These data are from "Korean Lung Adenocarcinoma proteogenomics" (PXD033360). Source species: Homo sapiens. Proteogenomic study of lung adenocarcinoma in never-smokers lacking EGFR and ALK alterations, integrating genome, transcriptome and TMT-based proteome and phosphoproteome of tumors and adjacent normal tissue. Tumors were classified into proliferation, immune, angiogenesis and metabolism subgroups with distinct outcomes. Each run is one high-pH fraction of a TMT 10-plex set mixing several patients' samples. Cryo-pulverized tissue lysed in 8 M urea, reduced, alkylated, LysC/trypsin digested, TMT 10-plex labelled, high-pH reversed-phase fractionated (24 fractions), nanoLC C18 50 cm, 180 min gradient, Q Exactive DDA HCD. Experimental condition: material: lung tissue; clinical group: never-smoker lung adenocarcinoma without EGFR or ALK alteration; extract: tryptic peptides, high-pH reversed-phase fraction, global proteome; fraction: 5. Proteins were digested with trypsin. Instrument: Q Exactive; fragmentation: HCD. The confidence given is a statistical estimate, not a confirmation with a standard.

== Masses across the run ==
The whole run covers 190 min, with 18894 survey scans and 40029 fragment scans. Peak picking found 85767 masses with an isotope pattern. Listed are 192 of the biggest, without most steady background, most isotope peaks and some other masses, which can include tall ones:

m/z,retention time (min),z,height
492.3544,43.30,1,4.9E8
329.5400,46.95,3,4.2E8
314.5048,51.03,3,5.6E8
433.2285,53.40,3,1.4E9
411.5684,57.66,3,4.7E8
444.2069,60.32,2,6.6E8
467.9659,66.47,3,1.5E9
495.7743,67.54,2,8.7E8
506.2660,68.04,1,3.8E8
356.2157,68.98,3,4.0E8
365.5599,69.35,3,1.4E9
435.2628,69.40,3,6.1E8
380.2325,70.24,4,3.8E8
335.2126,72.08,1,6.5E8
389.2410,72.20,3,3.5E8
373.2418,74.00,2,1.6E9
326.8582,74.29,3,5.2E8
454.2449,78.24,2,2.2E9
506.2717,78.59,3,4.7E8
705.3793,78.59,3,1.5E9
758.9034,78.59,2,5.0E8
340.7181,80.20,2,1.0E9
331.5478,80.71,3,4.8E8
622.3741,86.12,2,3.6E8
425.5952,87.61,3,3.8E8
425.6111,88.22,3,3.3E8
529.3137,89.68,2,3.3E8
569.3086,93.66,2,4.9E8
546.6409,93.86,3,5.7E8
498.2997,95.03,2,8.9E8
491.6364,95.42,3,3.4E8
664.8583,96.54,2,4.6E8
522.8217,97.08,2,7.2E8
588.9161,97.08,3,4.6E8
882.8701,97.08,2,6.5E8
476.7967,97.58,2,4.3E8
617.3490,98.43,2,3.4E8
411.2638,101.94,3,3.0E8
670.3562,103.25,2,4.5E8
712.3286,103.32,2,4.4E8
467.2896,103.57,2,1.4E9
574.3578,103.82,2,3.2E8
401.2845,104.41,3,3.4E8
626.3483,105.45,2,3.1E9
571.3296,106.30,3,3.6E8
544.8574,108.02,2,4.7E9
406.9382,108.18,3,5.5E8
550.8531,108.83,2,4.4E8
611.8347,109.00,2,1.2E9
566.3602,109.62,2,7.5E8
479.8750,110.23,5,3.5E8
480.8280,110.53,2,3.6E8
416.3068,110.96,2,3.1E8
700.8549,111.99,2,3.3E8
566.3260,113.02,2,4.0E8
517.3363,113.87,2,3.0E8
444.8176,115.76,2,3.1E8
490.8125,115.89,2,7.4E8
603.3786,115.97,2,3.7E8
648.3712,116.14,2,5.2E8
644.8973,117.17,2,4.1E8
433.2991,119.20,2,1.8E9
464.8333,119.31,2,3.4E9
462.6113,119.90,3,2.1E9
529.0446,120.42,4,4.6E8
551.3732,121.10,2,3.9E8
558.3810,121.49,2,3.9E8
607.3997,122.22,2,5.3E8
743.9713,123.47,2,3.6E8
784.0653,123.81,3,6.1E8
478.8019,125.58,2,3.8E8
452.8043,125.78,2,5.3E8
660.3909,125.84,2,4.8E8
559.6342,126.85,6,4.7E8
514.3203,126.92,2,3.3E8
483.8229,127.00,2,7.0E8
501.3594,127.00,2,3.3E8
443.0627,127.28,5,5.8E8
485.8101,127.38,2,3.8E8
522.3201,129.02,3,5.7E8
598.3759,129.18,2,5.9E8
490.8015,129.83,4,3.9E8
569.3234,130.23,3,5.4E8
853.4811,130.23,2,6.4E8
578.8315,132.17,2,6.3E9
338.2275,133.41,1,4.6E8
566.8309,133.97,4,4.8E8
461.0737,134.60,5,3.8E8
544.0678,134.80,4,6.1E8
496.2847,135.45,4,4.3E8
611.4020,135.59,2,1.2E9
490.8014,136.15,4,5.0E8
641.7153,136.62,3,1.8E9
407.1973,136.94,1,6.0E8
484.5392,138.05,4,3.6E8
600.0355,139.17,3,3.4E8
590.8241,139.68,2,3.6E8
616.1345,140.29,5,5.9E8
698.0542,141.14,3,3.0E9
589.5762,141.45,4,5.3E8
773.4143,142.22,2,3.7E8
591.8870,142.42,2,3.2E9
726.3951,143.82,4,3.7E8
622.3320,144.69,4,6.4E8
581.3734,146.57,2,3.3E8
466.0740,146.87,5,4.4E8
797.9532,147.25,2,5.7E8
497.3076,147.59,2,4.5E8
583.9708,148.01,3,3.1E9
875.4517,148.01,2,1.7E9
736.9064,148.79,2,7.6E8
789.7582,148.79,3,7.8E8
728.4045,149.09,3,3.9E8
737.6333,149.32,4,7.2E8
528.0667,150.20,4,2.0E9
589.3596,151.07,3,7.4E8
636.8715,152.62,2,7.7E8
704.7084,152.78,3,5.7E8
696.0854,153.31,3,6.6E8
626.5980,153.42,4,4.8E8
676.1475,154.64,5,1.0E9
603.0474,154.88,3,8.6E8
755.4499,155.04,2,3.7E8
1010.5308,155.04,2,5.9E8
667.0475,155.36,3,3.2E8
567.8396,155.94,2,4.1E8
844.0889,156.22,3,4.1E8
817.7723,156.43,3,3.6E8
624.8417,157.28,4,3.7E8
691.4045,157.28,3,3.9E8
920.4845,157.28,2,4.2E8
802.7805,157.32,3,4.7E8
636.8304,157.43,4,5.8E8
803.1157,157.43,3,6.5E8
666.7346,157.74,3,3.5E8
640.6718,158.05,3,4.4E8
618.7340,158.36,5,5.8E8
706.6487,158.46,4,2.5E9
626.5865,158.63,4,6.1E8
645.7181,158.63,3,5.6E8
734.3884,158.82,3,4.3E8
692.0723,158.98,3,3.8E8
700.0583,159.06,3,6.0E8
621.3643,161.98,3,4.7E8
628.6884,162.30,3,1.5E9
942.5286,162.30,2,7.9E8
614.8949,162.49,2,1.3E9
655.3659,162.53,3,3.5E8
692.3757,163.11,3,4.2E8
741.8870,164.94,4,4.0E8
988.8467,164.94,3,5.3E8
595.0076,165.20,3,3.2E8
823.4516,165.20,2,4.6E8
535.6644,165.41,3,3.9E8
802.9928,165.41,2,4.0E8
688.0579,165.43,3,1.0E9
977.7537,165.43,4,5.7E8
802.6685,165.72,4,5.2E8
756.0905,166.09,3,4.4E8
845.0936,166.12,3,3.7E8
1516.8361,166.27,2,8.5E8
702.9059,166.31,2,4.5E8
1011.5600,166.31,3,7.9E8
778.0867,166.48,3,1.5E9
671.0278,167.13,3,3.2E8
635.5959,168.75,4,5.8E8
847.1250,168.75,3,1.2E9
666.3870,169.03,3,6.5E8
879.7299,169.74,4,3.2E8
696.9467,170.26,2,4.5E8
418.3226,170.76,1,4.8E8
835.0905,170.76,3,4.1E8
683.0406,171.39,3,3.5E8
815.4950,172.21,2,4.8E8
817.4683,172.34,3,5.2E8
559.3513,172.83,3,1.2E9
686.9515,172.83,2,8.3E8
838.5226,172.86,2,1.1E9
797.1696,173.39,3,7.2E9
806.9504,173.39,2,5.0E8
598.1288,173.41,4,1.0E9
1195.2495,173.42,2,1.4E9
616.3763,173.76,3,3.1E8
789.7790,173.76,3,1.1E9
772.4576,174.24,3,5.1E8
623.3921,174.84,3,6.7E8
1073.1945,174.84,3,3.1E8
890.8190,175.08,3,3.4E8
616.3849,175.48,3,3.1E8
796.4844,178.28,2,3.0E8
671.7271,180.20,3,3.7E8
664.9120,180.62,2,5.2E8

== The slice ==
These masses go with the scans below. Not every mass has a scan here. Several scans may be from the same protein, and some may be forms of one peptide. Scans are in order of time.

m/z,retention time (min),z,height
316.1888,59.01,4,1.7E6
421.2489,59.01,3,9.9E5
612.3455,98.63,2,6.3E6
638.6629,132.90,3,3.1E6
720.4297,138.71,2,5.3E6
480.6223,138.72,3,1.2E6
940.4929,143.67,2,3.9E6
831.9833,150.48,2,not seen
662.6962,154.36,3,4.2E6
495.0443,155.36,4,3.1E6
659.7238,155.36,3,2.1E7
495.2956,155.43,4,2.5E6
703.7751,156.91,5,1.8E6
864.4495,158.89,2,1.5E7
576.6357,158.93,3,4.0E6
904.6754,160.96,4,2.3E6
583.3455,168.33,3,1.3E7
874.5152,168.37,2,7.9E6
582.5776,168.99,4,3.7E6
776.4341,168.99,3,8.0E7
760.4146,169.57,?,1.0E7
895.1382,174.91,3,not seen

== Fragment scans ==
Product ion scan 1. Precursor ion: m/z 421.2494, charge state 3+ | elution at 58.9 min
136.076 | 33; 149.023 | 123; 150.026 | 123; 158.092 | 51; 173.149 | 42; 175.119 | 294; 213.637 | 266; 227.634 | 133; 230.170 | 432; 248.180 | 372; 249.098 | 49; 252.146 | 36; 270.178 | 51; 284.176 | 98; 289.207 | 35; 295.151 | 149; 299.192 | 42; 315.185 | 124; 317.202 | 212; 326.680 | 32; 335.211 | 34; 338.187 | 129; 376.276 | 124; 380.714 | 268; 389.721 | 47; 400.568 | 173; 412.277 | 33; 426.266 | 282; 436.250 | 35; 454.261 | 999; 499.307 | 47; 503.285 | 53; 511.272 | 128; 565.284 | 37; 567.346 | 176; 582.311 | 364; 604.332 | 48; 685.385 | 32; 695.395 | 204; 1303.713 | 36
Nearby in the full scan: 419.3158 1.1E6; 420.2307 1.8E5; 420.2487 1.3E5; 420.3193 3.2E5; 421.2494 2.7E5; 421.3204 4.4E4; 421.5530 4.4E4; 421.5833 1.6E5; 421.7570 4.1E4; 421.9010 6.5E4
Putative peptide: [+229.1629]-SHLLAAQHR
Estimated confidence: 99%
From: Docking protein 3 (DOK3, Q7L591)
Labelled peaks: y1-NH3 at 158.092; y1 at 175.119; b2 2+ at 227.634; cleaved tag at 230.170; b3 2+ at 284.176; a1 at 289.207; y2-NH3 at 295.151; b1 at 317.202; a2 at 426.266; b2-H2O at 436.250; b2 at 454.261; y4 at 511.272; y5-NH3 at 565.284; b3 at 567.346; y5 at 582.311; y6 at 695.395

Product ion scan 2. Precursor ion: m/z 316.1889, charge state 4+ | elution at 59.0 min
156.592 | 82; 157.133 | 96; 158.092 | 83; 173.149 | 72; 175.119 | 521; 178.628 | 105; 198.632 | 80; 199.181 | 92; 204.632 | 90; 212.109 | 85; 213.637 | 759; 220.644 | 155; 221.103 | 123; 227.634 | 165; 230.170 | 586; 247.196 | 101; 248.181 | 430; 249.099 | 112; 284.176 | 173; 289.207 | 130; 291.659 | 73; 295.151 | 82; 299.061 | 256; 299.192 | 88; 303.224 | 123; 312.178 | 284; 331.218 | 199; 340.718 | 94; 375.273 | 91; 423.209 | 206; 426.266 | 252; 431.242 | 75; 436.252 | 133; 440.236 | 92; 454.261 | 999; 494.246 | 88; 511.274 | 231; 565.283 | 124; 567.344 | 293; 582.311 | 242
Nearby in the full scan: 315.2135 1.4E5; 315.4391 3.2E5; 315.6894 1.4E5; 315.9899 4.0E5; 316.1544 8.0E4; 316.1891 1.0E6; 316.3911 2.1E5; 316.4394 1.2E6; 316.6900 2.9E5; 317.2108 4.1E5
The same neutral mass as scan 1, in a different charge state and at about the same time. The peaks in common include scan 1's b2, b2 2+, b3, b3 2+, y1, y4 and y5.
Putative peptide: [+229.1629]-SHLLAAQHR
Estimated confidence: 99%
From: Docking protein 3 (DOK3, Q7L591)
Labelled peaks: y2 2+ at 156.592; y1-NH3 at 158.092; y1 at 175.119; y3-NH3 2+ at 212.109; b2 2+ at 227.634; cleaved tag at 230.170; b3 2+ at 284.176; a1 at 289.207; y5 2+ at 291.659; y2-NH3 at 295.151; y2 at 312.178; b4 2+ at 340.718; y3-NH3 at 423.209; a2 at 426.266; b2-H2O at 436.252; y3 at 440.236; b2 at 454.261; y4-NH3 at 494.246; y4 at 511.274; y5-NH3 at 565.283; b3 at 567.344; y5 at 582.311

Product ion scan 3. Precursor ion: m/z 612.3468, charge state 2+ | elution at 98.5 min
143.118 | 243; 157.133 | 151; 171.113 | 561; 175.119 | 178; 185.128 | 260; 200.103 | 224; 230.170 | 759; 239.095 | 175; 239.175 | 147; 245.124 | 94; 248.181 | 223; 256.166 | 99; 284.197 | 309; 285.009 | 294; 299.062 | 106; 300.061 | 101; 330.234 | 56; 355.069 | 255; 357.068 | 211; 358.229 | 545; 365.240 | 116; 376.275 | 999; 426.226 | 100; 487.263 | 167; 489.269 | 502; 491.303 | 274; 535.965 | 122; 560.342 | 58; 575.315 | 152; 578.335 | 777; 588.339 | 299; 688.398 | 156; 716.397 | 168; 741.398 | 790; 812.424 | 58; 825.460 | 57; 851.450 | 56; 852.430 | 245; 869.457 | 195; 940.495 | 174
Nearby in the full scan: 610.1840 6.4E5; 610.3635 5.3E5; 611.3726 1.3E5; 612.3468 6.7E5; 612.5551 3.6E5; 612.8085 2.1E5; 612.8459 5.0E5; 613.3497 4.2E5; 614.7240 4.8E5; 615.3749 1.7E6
Putative peptide: VALAQYSDK[+229.1629]
Estimated confidence: 99%
From: Collagen alpha-6(VI) chain (COL6A6, A6NMZ7)
Labelled peaks: a2 at 143.118; internal-AL-CO at 157.133; b2 at 171.113; internal-AL at 185.128; internal-AQ at 200.103; cleaved tag at 230.170; internal-ALA at 256.166; b3 at 284.197; y1 at 376.275; y5-H2O 2+ at 426.226; y2 at 491.303; y3 at 578.335; y4 at 741.398; y5-H2O at 851.450; y5-NH3 at 852.430; y5 at 869.457; y6 at 940.495

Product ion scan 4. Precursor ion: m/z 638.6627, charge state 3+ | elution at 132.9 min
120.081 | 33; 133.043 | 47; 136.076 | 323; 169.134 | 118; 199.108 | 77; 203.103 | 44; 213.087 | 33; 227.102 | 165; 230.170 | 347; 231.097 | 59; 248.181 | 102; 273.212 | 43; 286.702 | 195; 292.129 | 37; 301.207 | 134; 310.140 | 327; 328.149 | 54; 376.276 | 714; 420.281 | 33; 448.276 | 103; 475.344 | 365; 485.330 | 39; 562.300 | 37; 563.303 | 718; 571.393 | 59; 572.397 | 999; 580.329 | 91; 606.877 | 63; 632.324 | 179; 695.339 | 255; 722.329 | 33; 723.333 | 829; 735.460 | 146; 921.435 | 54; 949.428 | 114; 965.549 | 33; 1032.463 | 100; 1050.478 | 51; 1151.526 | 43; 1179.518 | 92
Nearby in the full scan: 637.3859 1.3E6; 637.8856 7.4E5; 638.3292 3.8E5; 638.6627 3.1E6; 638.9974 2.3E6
Putative peptide: [+229.1629]-AFDC[+57.0215]PETEYPVK[+229.1629]
Estimated confidence: 99%
From: Nardilysin (NRDC, O43847)
Labelled peaks: F immonium at 120.081; C(cam) immonium at 133.043; Y immonium at 136.076; internal-PE-CO at 199.108; internal-ET-CO at 203.103; internal-ET-H2O at 213.087; internal-PE at 227.102; cleaved tag at 230.170; internal-ET at 231.097; a1 at 273.212; y3 2+ at 286.702; b1 at 301.207; internal-PET-H2O at 310.140; internal-PET at 328.149; y1 at 376.276; a2 at 420.281; b2 at 448.276; y2 at 475.344; b3 at 563.303; y3 at 572.397; a4 at 695.339; b4 at 723.333; y4 at 735.460; a6 at 921.435; b6 at 949.428; y6 at 965.549; b7-H2O at 1032.463; b7 at 1050.478; a8 at 1151.526; b8 at 1179.518

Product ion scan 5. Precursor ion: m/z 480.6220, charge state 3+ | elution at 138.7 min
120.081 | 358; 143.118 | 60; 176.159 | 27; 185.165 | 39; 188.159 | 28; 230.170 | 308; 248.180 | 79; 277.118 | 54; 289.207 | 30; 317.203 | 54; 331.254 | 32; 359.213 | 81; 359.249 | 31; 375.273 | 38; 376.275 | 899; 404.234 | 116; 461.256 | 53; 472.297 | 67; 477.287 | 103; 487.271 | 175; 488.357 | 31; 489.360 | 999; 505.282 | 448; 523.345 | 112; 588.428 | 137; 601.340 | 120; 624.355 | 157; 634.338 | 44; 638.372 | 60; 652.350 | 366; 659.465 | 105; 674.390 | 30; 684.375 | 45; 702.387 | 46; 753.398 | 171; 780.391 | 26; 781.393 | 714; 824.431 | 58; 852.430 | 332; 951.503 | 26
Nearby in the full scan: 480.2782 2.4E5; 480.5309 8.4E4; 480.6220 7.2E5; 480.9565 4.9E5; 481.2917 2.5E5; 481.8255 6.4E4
Putative peptide: [+229.1629]-SSTFEAVLK[+229.1629]
Estimated confidence: 99%
From: Ras-related protein Rab-32 (RAB32, Q13637)
Labelled peaks: F immonium at 120.081; cleaved tag at 230.170; internal-FE at 277.118; a1 at 289.207; b1 at 317.203; y1-NH3 at 359.249; y1 at 376.275; b2 at 404.234; a3 at 477.287; b3-H2O at 487.271; y2 at 489.360; b3 at 505.282; y3 at 588.428; a4 at 624.355; b4-H2O at 634.338; b4 at 652.350; y4 at 659.465; a5 at 753.398; b5 at 781.393; a6 at 824.431; b6 at 852.430; b7 at 951.503

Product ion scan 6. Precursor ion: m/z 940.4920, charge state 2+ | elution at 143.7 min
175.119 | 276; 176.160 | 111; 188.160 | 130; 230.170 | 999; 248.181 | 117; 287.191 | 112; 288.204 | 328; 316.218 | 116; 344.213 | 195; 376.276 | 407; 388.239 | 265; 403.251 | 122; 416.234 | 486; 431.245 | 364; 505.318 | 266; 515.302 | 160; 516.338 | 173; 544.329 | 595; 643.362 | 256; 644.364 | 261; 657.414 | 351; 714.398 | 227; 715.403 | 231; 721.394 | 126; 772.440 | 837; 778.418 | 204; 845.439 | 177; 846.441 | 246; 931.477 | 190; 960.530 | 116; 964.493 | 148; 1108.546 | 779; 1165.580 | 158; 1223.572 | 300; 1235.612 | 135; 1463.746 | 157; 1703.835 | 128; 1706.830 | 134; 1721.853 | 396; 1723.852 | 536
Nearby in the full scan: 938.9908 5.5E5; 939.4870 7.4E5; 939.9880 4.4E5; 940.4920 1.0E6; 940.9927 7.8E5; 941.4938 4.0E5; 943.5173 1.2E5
Putative peptide: [+229.1629]-NSLLN[+0.9840]GSWGSEEK[+229.1629]
Estimated confidence: 99%
From: Galectin-4 (LGALS4, P56470)
Labelled peaks: cleaved tag at 230.170; a1 at 316.218; b1 at 344.213; y1 at 376.276; a2 at 403.251; b2 at 431.245; y2 at 505.318; a3 at 516.338; b3 at 544.329; b4 at 657.414; y4 at 721.394; b5 at 772.440; y5 at 778.418; y6 at 964.493; y8 at 1108.546; y9 at 1223.572

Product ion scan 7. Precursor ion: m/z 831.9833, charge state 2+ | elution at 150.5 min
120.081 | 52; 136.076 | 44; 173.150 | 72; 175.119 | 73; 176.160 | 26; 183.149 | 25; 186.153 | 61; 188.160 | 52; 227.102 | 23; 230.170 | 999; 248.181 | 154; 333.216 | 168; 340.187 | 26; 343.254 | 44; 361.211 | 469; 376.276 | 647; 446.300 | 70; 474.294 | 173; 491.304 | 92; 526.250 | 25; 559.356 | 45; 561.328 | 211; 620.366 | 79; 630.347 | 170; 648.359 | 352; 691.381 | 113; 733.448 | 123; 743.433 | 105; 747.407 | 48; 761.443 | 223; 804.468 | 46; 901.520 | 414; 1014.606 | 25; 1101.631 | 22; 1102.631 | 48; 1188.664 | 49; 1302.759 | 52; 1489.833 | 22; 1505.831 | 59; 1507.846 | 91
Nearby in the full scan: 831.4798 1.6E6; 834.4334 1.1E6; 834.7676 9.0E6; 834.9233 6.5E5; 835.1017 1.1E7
Putative peptide: [+229.1629]-MISSLPIEADK[+229.1629] selected as M+1
Estimated confidence: 99%
From: Collagen alpha-6(VI) chain (COL6A6, A6NMZ7)
Labelled peaks: cleaved tag at 230.170; a1 at 333.216; internal-PIE at 340.187; b1 at 361.211; y1 at 376.276; a2 at 446.300; b2 at 474.294; y2 at 491.304; internal-PIEAD at 526.250; b3 at 561.328; a4 at 620.366; b4-H2O at 630.347; b4 at 648.359; y4 at 691.381; a5 at 733.448; b5-H2O at 743.433; b5 at 761.443; y5 at 804.468; y6 at 901.520; y7 at 1014.606; y8 at 1101.631; y8 isotope at 1102.631; y9 at 1188.664

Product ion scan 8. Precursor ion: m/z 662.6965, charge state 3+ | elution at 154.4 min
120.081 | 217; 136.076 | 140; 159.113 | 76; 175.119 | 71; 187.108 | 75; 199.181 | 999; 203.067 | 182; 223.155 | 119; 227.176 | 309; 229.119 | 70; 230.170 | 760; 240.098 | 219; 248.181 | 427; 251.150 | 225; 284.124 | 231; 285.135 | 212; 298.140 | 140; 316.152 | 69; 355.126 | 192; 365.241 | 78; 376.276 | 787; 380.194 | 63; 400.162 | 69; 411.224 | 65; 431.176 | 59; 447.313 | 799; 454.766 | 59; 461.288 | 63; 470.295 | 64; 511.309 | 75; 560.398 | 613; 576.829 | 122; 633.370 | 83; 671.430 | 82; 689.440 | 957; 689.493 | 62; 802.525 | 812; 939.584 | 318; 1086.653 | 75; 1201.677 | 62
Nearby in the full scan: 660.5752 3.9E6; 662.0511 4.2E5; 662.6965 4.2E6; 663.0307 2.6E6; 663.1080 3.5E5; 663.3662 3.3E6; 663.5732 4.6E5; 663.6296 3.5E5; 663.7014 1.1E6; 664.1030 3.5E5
Putative peptide: LLDSVEQDFHLEIAK[+229.1629]
Estimated confidence: 99%
From: Twinfilin-2 (TWF2, Q6IBS0)
Labelled peaks: F immonium at 120.081; internal-SV-CO at 159.113; internal-SV at 187.108; a2 at 199.181; internal-DS at 203.067; internal-HL-CO at 223.155; b2 at 227.176; internal-LD at 229.119; cleaved tag at 230.170; internal-HL at 251.150; internal-FH at 285.135; internal-LDS-H2O at 298.140; internal-LDS at 316.152; y1 at 376.276; internal-HLE at 380.194; internal-DFH at 400.162; b4-H2O at 411.224; internal-DSVE at 431.176; y2 at 447.313; y6-H2O 2+ at 461.288; y6 2+ at 470.295; y3 at 560.398; y4-H2O at 671.430; y4 at 689.440; y5 at 802.525; y6 at 939.584; y7 at 1086.653; y8 at 1201.677

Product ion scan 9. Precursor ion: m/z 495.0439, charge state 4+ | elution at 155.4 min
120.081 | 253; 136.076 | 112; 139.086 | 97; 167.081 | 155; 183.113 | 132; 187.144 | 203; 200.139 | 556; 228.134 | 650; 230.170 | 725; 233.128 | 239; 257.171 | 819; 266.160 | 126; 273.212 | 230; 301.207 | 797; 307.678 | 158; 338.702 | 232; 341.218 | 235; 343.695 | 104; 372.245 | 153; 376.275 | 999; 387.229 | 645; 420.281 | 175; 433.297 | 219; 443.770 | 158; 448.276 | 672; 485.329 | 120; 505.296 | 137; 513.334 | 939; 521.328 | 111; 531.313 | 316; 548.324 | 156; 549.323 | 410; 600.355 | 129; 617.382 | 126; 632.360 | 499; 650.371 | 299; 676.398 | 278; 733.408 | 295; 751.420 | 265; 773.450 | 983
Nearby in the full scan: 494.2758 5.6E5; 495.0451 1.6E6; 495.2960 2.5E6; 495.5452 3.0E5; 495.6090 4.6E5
Putative peptide: [+229.1629]-AFTTTLNLLPYHK[+229.1629]
Estimated confidence: 99%
From: Nardilysin (NRDC, O43847)
Labelled peaks: F immonium at 120.081; Y immonium at 136.076; internal-LN-CO at 200.139; internal-LN at 228.134; cleaved tag at 230.170; y2 2+ at 257.171; a1 at 273.212; b1 at 301.207; y3 2+ at 338.702; internal-LNL at 341.218; y1 at 376.275; y4 2+ at 387.229; a2 at 420.281; y5 2+ at 443.770; b2 at 448.276; y2 at 513.334; a3 at 521.328; b3-H2O at 531.313; b3 at 549.323; b4-H2O at 632.360; b4 at 650.371; y3 at 676.398; b5-H2O at 733.408; b5 at 751.420; y4 at 773.450

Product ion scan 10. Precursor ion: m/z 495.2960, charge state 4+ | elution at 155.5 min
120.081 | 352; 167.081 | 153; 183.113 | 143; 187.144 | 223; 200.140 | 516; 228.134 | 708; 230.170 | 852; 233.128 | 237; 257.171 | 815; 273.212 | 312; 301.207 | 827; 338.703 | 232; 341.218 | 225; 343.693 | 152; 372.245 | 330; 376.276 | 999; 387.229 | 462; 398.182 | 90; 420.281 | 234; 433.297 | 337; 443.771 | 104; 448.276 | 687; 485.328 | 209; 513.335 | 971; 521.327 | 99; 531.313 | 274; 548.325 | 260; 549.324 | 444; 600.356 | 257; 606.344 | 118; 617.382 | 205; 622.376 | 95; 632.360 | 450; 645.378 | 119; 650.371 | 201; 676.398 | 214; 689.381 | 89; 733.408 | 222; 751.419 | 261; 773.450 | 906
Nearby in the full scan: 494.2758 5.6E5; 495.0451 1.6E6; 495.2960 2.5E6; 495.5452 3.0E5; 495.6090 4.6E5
Putative peptide: [+229.1629]-AFTTTLNLLPYHK[+229.1629] selected as M+1
Estimated confidence: 99%
From: Nardilysin (NRDC, O43847)
Labelled peaks: F immonium at 120.081; internal-LN-CO at 200.140; internal-LN at 228.134; cleaved tag at 230.170; y2 2+ at 257.171; a1 at 273.212; b1 at 301.207; y3 2+ at 338.703; internal-LNL at 341.218; y1 at 376.276; y4 2+ at 387.229; internal-PYH at 398.182; a2 at 420.281; y5 2+ at 443.771; b2 at 448.276; y2 at 513.335; a3 at 521.327; b3-H2O at 531.313; b3 at 549.324; a4 at 622.376; b4-H2O at 632.360; b4 at 650.371; y3 at 676.398; b5-H2O at 733.408; b5 at 751.419; y4 at 773.450

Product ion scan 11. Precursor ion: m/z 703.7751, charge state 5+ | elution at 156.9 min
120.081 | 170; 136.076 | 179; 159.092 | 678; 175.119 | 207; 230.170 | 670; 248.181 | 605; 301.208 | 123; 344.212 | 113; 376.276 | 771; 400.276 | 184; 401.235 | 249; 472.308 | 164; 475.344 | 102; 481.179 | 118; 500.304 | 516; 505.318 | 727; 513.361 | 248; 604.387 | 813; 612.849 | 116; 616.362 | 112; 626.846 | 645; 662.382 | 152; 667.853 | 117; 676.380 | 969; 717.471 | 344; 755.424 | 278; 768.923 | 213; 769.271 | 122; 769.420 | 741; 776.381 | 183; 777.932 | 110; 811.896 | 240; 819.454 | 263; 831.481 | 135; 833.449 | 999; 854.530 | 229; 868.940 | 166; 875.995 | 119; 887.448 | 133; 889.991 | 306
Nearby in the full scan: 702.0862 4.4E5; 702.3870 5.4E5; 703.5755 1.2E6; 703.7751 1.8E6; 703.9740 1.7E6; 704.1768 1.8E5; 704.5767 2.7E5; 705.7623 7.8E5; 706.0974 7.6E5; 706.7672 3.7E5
Putative peptide: [+229.1629]-NGVPEALRGEVWQLLAGC[+57.0215]HNNDHLVEK[+229.1629] selected as M+1
Estimated confidence: 99%
From: Rab GTPase-activating protein 1 (RABGAP1, Q9Y3P9)
Labelled peaks: W immonium at 159.092; cleaved tag at 230.170; b1 at 344.212; y1 at 376.276; b2 at 401.235; a3 at 472.308; internal-HNND at 481.179; b3 at 500.304; y2 at 505.318; y3 at 604.387; b10 2+ at 626.846; y9 2+ at 667.853; b11 2+ at 676.380; y4 at 717.471; b12 2+ at 769.420; y11 2+ at 776.381; y12 2+ at 811.896; b13 2+ at 833.449; y5 at 854.530; b22 3+ at 887.448; b14 2+ at 889.991

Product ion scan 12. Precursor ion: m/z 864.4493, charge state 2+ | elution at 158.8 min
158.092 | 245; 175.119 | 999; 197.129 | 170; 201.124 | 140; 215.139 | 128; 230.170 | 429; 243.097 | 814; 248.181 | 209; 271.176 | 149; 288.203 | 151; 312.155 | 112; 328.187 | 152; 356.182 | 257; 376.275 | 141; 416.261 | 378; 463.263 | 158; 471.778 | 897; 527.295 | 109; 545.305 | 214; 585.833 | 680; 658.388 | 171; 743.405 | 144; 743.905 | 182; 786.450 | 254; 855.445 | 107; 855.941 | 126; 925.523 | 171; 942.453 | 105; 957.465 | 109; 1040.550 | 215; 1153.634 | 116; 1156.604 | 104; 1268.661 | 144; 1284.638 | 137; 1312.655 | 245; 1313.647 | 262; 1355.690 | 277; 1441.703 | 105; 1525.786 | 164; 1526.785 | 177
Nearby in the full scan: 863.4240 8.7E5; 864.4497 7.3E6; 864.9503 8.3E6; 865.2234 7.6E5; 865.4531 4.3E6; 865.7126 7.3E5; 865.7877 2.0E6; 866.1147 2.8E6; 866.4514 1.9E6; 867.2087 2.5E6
Putative peptide: [+42.0106]-AEISDLDRQIEQLR
Estimated confidence: 99%
From: Serine/threonine-protein phosphatase 4 catalytic subunit (PPP4C, P60510)
Labelled peaks: y1-NH3 at 158.092; y1 at 175.119; internal-IS at 201.124; b2 at 243.097; y2-NH3 at 271.176; y2 at 288.203; a3 at 328.187; b3 at 356.182; y3 at 416.261; y7-NH3 2+ at 463.263; y7 2+ at 471.778; y4-H2O at 527.295; y4 at 545.305; y9 2+ at 585.833; y5 at 658.388; y12 2+ at 743.405; y12 2+ isotope at 743.905; y6 at 786.450; p-H2O 2+ at 855.445; p-NH3 2+ at 855.941; y7-NH3 at 925.523; b8 at 942.453; y8-NH3 at 1040.550; y9-NH3 at 1153.634; y10-NH3 at 1268.661; y11-NH3 at 1355.690

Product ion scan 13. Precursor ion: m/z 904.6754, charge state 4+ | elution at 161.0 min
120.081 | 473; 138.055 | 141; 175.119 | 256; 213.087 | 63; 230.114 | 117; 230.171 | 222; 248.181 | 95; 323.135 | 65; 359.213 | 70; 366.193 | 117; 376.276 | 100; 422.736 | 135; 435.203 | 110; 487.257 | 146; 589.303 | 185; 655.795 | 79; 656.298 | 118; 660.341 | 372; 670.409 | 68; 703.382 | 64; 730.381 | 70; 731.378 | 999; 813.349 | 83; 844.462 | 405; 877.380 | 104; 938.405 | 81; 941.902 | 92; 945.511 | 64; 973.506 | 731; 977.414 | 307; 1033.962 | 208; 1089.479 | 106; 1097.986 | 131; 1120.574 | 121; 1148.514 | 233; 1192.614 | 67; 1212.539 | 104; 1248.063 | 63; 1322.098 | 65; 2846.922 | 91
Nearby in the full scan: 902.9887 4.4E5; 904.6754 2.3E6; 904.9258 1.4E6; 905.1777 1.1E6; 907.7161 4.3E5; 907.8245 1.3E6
Putative peptide: [+229.1629]-ETEAALEFAQTQLAEQGEESREC[+57.0215]LTEMER selected as M+1
Estimated confidence: 99%
From: Glucose-induced degradation protein 8 homolog (GID8, Q9NWU2)
Labelled peaks: F immonium at 120.081; y1 at 175.119; internal-QT at 230.114; cleaved tag at 230.171; b1 at 359.213; y3 at 435.203; b3 at 589.303; y10 2+ at 655.795; y10 2+ isotope at 656.298; b4 at 660.341; a5 at 703.382; b5 at 731.378; y13 2+ at 813.349; b6 at 844.462; y14 2+ at 877.380; y7 at 938.405; y15 2+ at 941.902; a7 at 945.511; b7 at 973.506; y16 2+ at 977.414; y17 2+ at 1033.962; y18-NH3 2+ at 1089.479; y18 2+ at 1097.986; b8 at 1120.574; y19 2+ at 1148.514; y20 2+ at 1212.539; y21 2+ at 1248.063

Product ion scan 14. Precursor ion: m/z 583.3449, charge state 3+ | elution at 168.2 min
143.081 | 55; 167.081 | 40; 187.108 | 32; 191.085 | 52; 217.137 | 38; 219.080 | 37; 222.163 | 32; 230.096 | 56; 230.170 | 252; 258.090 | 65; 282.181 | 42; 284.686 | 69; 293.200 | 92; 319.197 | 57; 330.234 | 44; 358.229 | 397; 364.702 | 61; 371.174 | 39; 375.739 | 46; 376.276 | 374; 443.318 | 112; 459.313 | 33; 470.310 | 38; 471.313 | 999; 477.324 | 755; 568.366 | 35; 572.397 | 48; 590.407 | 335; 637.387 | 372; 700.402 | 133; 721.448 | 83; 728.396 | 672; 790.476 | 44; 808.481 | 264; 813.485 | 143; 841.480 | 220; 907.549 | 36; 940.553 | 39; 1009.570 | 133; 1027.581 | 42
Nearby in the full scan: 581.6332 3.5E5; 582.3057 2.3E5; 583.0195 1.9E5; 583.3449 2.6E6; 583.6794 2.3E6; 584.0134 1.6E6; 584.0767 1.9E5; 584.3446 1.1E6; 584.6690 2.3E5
Putative peptide: [+229.1629]-QIPC[+57.0215]IVSMLTK[+229.1629]
Estimated confidence: 99%
From: Caspase-3 (CASP3, P42574)
Labelled peaks: internal-VS at 187.108; internal-SM-CO at 191.085; internal-SM at 219.080; internal-PC[+57.0215]-CO at 230.096; cleaved tag at 230.170; internal-PC[+57.0215] at 258.090; a1 at 330.234; b1 at 358.229; internal-IPC[+57.0215] at 371.174; y1 at 376.276; a2 at 443.318; y2-H2O at 459.313; b2 at 471.313; y2 at 477.324; b3 at 568.366; y3-H2O at 572.397; y3 at 590.407; a4 at 700.402; y4 at 721.448; b4 at 728.396; y5-H2O at 790.476; y5 at 808.481; a5 at 813.485; b5 at 841.480; y6 at 907.549; b6 at 940.553; b7-H2O at 1009.570; b7 at 1027.581

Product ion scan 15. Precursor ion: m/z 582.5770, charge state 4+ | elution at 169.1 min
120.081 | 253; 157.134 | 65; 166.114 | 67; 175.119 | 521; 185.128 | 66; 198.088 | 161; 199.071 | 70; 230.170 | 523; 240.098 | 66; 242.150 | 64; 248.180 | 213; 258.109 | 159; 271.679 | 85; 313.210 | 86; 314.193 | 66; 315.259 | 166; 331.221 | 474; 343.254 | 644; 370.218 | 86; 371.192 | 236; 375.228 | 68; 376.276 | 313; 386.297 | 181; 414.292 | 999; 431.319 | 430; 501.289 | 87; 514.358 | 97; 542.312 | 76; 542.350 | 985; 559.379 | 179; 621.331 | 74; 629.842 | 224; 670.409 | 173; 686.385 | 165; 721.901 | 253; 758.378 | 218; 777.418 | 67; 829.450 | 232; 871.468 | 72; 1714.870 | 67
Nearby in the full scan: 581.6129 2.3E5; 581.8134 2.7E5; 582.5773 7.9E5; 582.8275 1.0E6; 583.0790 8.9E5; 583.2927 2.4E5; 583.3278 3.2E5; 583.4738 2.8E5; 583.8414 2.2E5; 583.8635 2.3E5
Putative peptide: [+229.1629]-LAQQSQALQELISELDRR
Estimated confidence: 99%
From: E3 ubiquitin-protein ligase TRIM21 (TRIM21, P19474)
Labelled peaks: internal-AL-CO at 157.134; y2 2+ at 166.114; y1 at 175.119; internal-AL at 185.128; cleaved tag at 230.170; internal-QE-H2O at 240.098; internal-LQ at 242.150; internal-QE at 258.109; y2-H2O at 313.210; y2-NH3 at 314.193; a1 at 315.259; y2 at 331.221; b1 at 343.254; internal-LQE at 371.192; a2 at 386.297; b2 at 414.292; y8 2+ at 501.289; a3 at 514.358; b3 at 542.350; y10-NH3 2+ at 621.331; y10 2+ at 629.842; b4 at 670.409; y11 2+ at 686.385; y12 2+ at 721.901; y6-NH3 at 758.378; y13-NH3 2+ at 777.418; y14 2+ at 829.450; y7-NH3 at 871.468

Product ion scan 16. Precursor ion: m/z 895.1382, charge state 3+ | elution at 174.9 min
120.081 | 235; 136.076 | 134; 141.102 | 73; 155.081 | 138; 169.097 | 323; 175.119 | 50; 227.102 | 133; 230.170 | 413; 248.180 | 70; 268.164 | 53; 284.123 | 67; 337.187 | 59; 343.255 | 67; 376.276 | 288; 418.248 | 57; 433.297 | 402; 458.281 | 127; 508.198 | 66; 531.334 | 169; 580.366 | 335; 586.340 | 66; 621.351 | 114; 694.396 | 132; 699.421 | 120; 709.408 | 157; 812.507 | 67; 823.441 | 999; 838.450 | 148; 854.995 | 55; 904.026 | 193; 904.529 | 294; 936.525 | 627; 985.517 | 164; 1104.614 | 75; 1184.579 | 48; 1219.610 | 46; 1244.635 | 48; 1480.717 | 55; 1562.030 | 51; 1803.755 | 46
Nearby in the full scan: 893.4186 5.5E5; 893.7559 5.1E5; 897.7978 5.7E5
Putative peptide: [+229.1629]-TSLYEIPAVSSSSFFEEFGK[+229.1629]
Estimated confidence: 99%
From: Inhibitor of Bruton tyrosine kinase (IBTK, Q9P2D0)
Labelled peaks: F immonium at 120.081; Y immonium at 136.076; internal-PA-CO at 141.102; internal-PA at 169.097; cleaved tag at 230.170; internal-PAV at 268.164; y1 at 376.276; b2 at 418.248; y2 at 433.297; b3 at 531.334; y3 at 580.366; b4 at 694.396; y4 at 709.408; b5 at 823.441; y5 at 838.450; b6 at 936.525; y6 at 985.517; b8 at 1104.614; y8 at 1219.610; y11 at 1480.717

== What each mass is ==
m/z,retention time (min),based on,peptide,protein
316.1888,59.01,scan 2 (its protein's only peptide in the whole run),[+229.1629]-SHLLAAQHR,DOK3 (rests on one peptide)
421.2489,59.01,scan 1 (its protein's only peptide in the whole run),[+229.1629]-SHLLAAQHR,DOK3 (rests on one peptide)
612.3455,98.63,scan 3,VALAQYSDK[+229.1629],COL6A6
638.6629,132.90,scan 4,[+229.1629]-AFDC[+57.0215]PETEYPVK[+229.1629],NRDC
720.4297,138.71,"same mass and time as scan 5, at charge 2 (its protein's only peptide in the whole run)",[+229.1629]-SSTFEAVLK[+229.1629],RAB32 (rests on one peptide)
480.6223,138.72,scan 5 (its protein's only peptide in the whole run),[+229.1629]-SSTFEAVLK[+229.1629],RAB32 (rests on one peptide)
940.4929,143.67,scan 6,[+229.1629]-NSLLN[+0.9840]GSWGSEEK[+229.1629],LGALS4
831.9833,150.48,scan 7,[+229.1629]-MISSLPIEADK[+229.1629] selected as M+1,COL6A6
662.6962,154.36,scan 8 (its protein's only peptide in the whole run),LLDSVEQDFHLEIAK[+229.1629],TWF2 (rests on one peptide)
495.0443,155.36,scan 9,[+229.1629]-AFTTTLNLLPYHK[+229.1629],NRDC
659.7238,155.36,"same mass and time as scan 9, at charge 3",[+229.1629]-AFTTTLNLLPYHK[+229.1629],NRDC
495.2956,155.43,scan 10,[+229.1629]-AFTTTLNLLPYHK[+229.1629] selected as M+1,NRDC
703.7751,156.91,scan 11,[+229.1629]-NGVPEALRGEVWQLLAGC[+57.0215]HNNDHLVEK[+229.1629] selected as M+1,RABGAP1
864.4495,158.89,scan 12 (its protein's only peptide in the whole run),[+42.0106]-AEISDLDRQIEQLR,PPP4C (rests on one peptide)
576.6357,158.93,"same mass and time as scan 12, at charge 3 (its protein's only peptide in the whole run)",[+42.0106]-AEISDLDRQIEQLR,PPP4C (rests on one peptide)
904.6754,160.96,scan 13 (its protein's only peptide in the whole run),[+229.1629]-ETEAALEFAQTQLAEQGEESREC[+57.0215]LTEMER selected as M+1,GID8 (rests on one peptide)
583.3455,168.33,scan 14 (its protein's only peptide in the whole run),[+229.1629]-QIPC[+57.0215]IVSMLTK[+229.1629],CASP3 (rests on one peptide)
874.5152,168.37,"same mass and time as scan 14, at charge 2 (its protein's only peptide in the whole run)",[+229.1629]-QIPC[+57.0215]IVSMLTK[+229.1629],CASP3 (rests on one peptide)
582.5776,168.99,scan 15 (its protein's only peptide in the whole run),[+229.1629]-LAQQSQALQELISELDRR,TRIM21 (rests on one peptide)
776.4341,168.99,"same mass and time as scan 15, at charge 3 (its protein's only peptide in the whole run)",[+229.1629]-LAQQSQALQELISELDRR,TRIM21 (rests on one peptide)
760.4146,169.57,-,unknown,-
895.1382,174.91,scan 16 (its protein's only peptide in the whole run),[+229.1629]-TSLYEIPAVSSSSFFEEFGK[+229.1629],IBTK (rests on one peptide)

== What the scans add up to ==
- Scans 3 and 7: 2 peptides of Collagen alpha-6(VI) chain (COL6A6, A6NMZ7). These scans cover residues 53-63 and 66-74 of its 2263 residues.
- Scans 4, 9 and 10: 2 peptides of Nardilysin (NRDC, O43847). These scans cover residues 671-682 and 1136-1148 of its 1151 residues.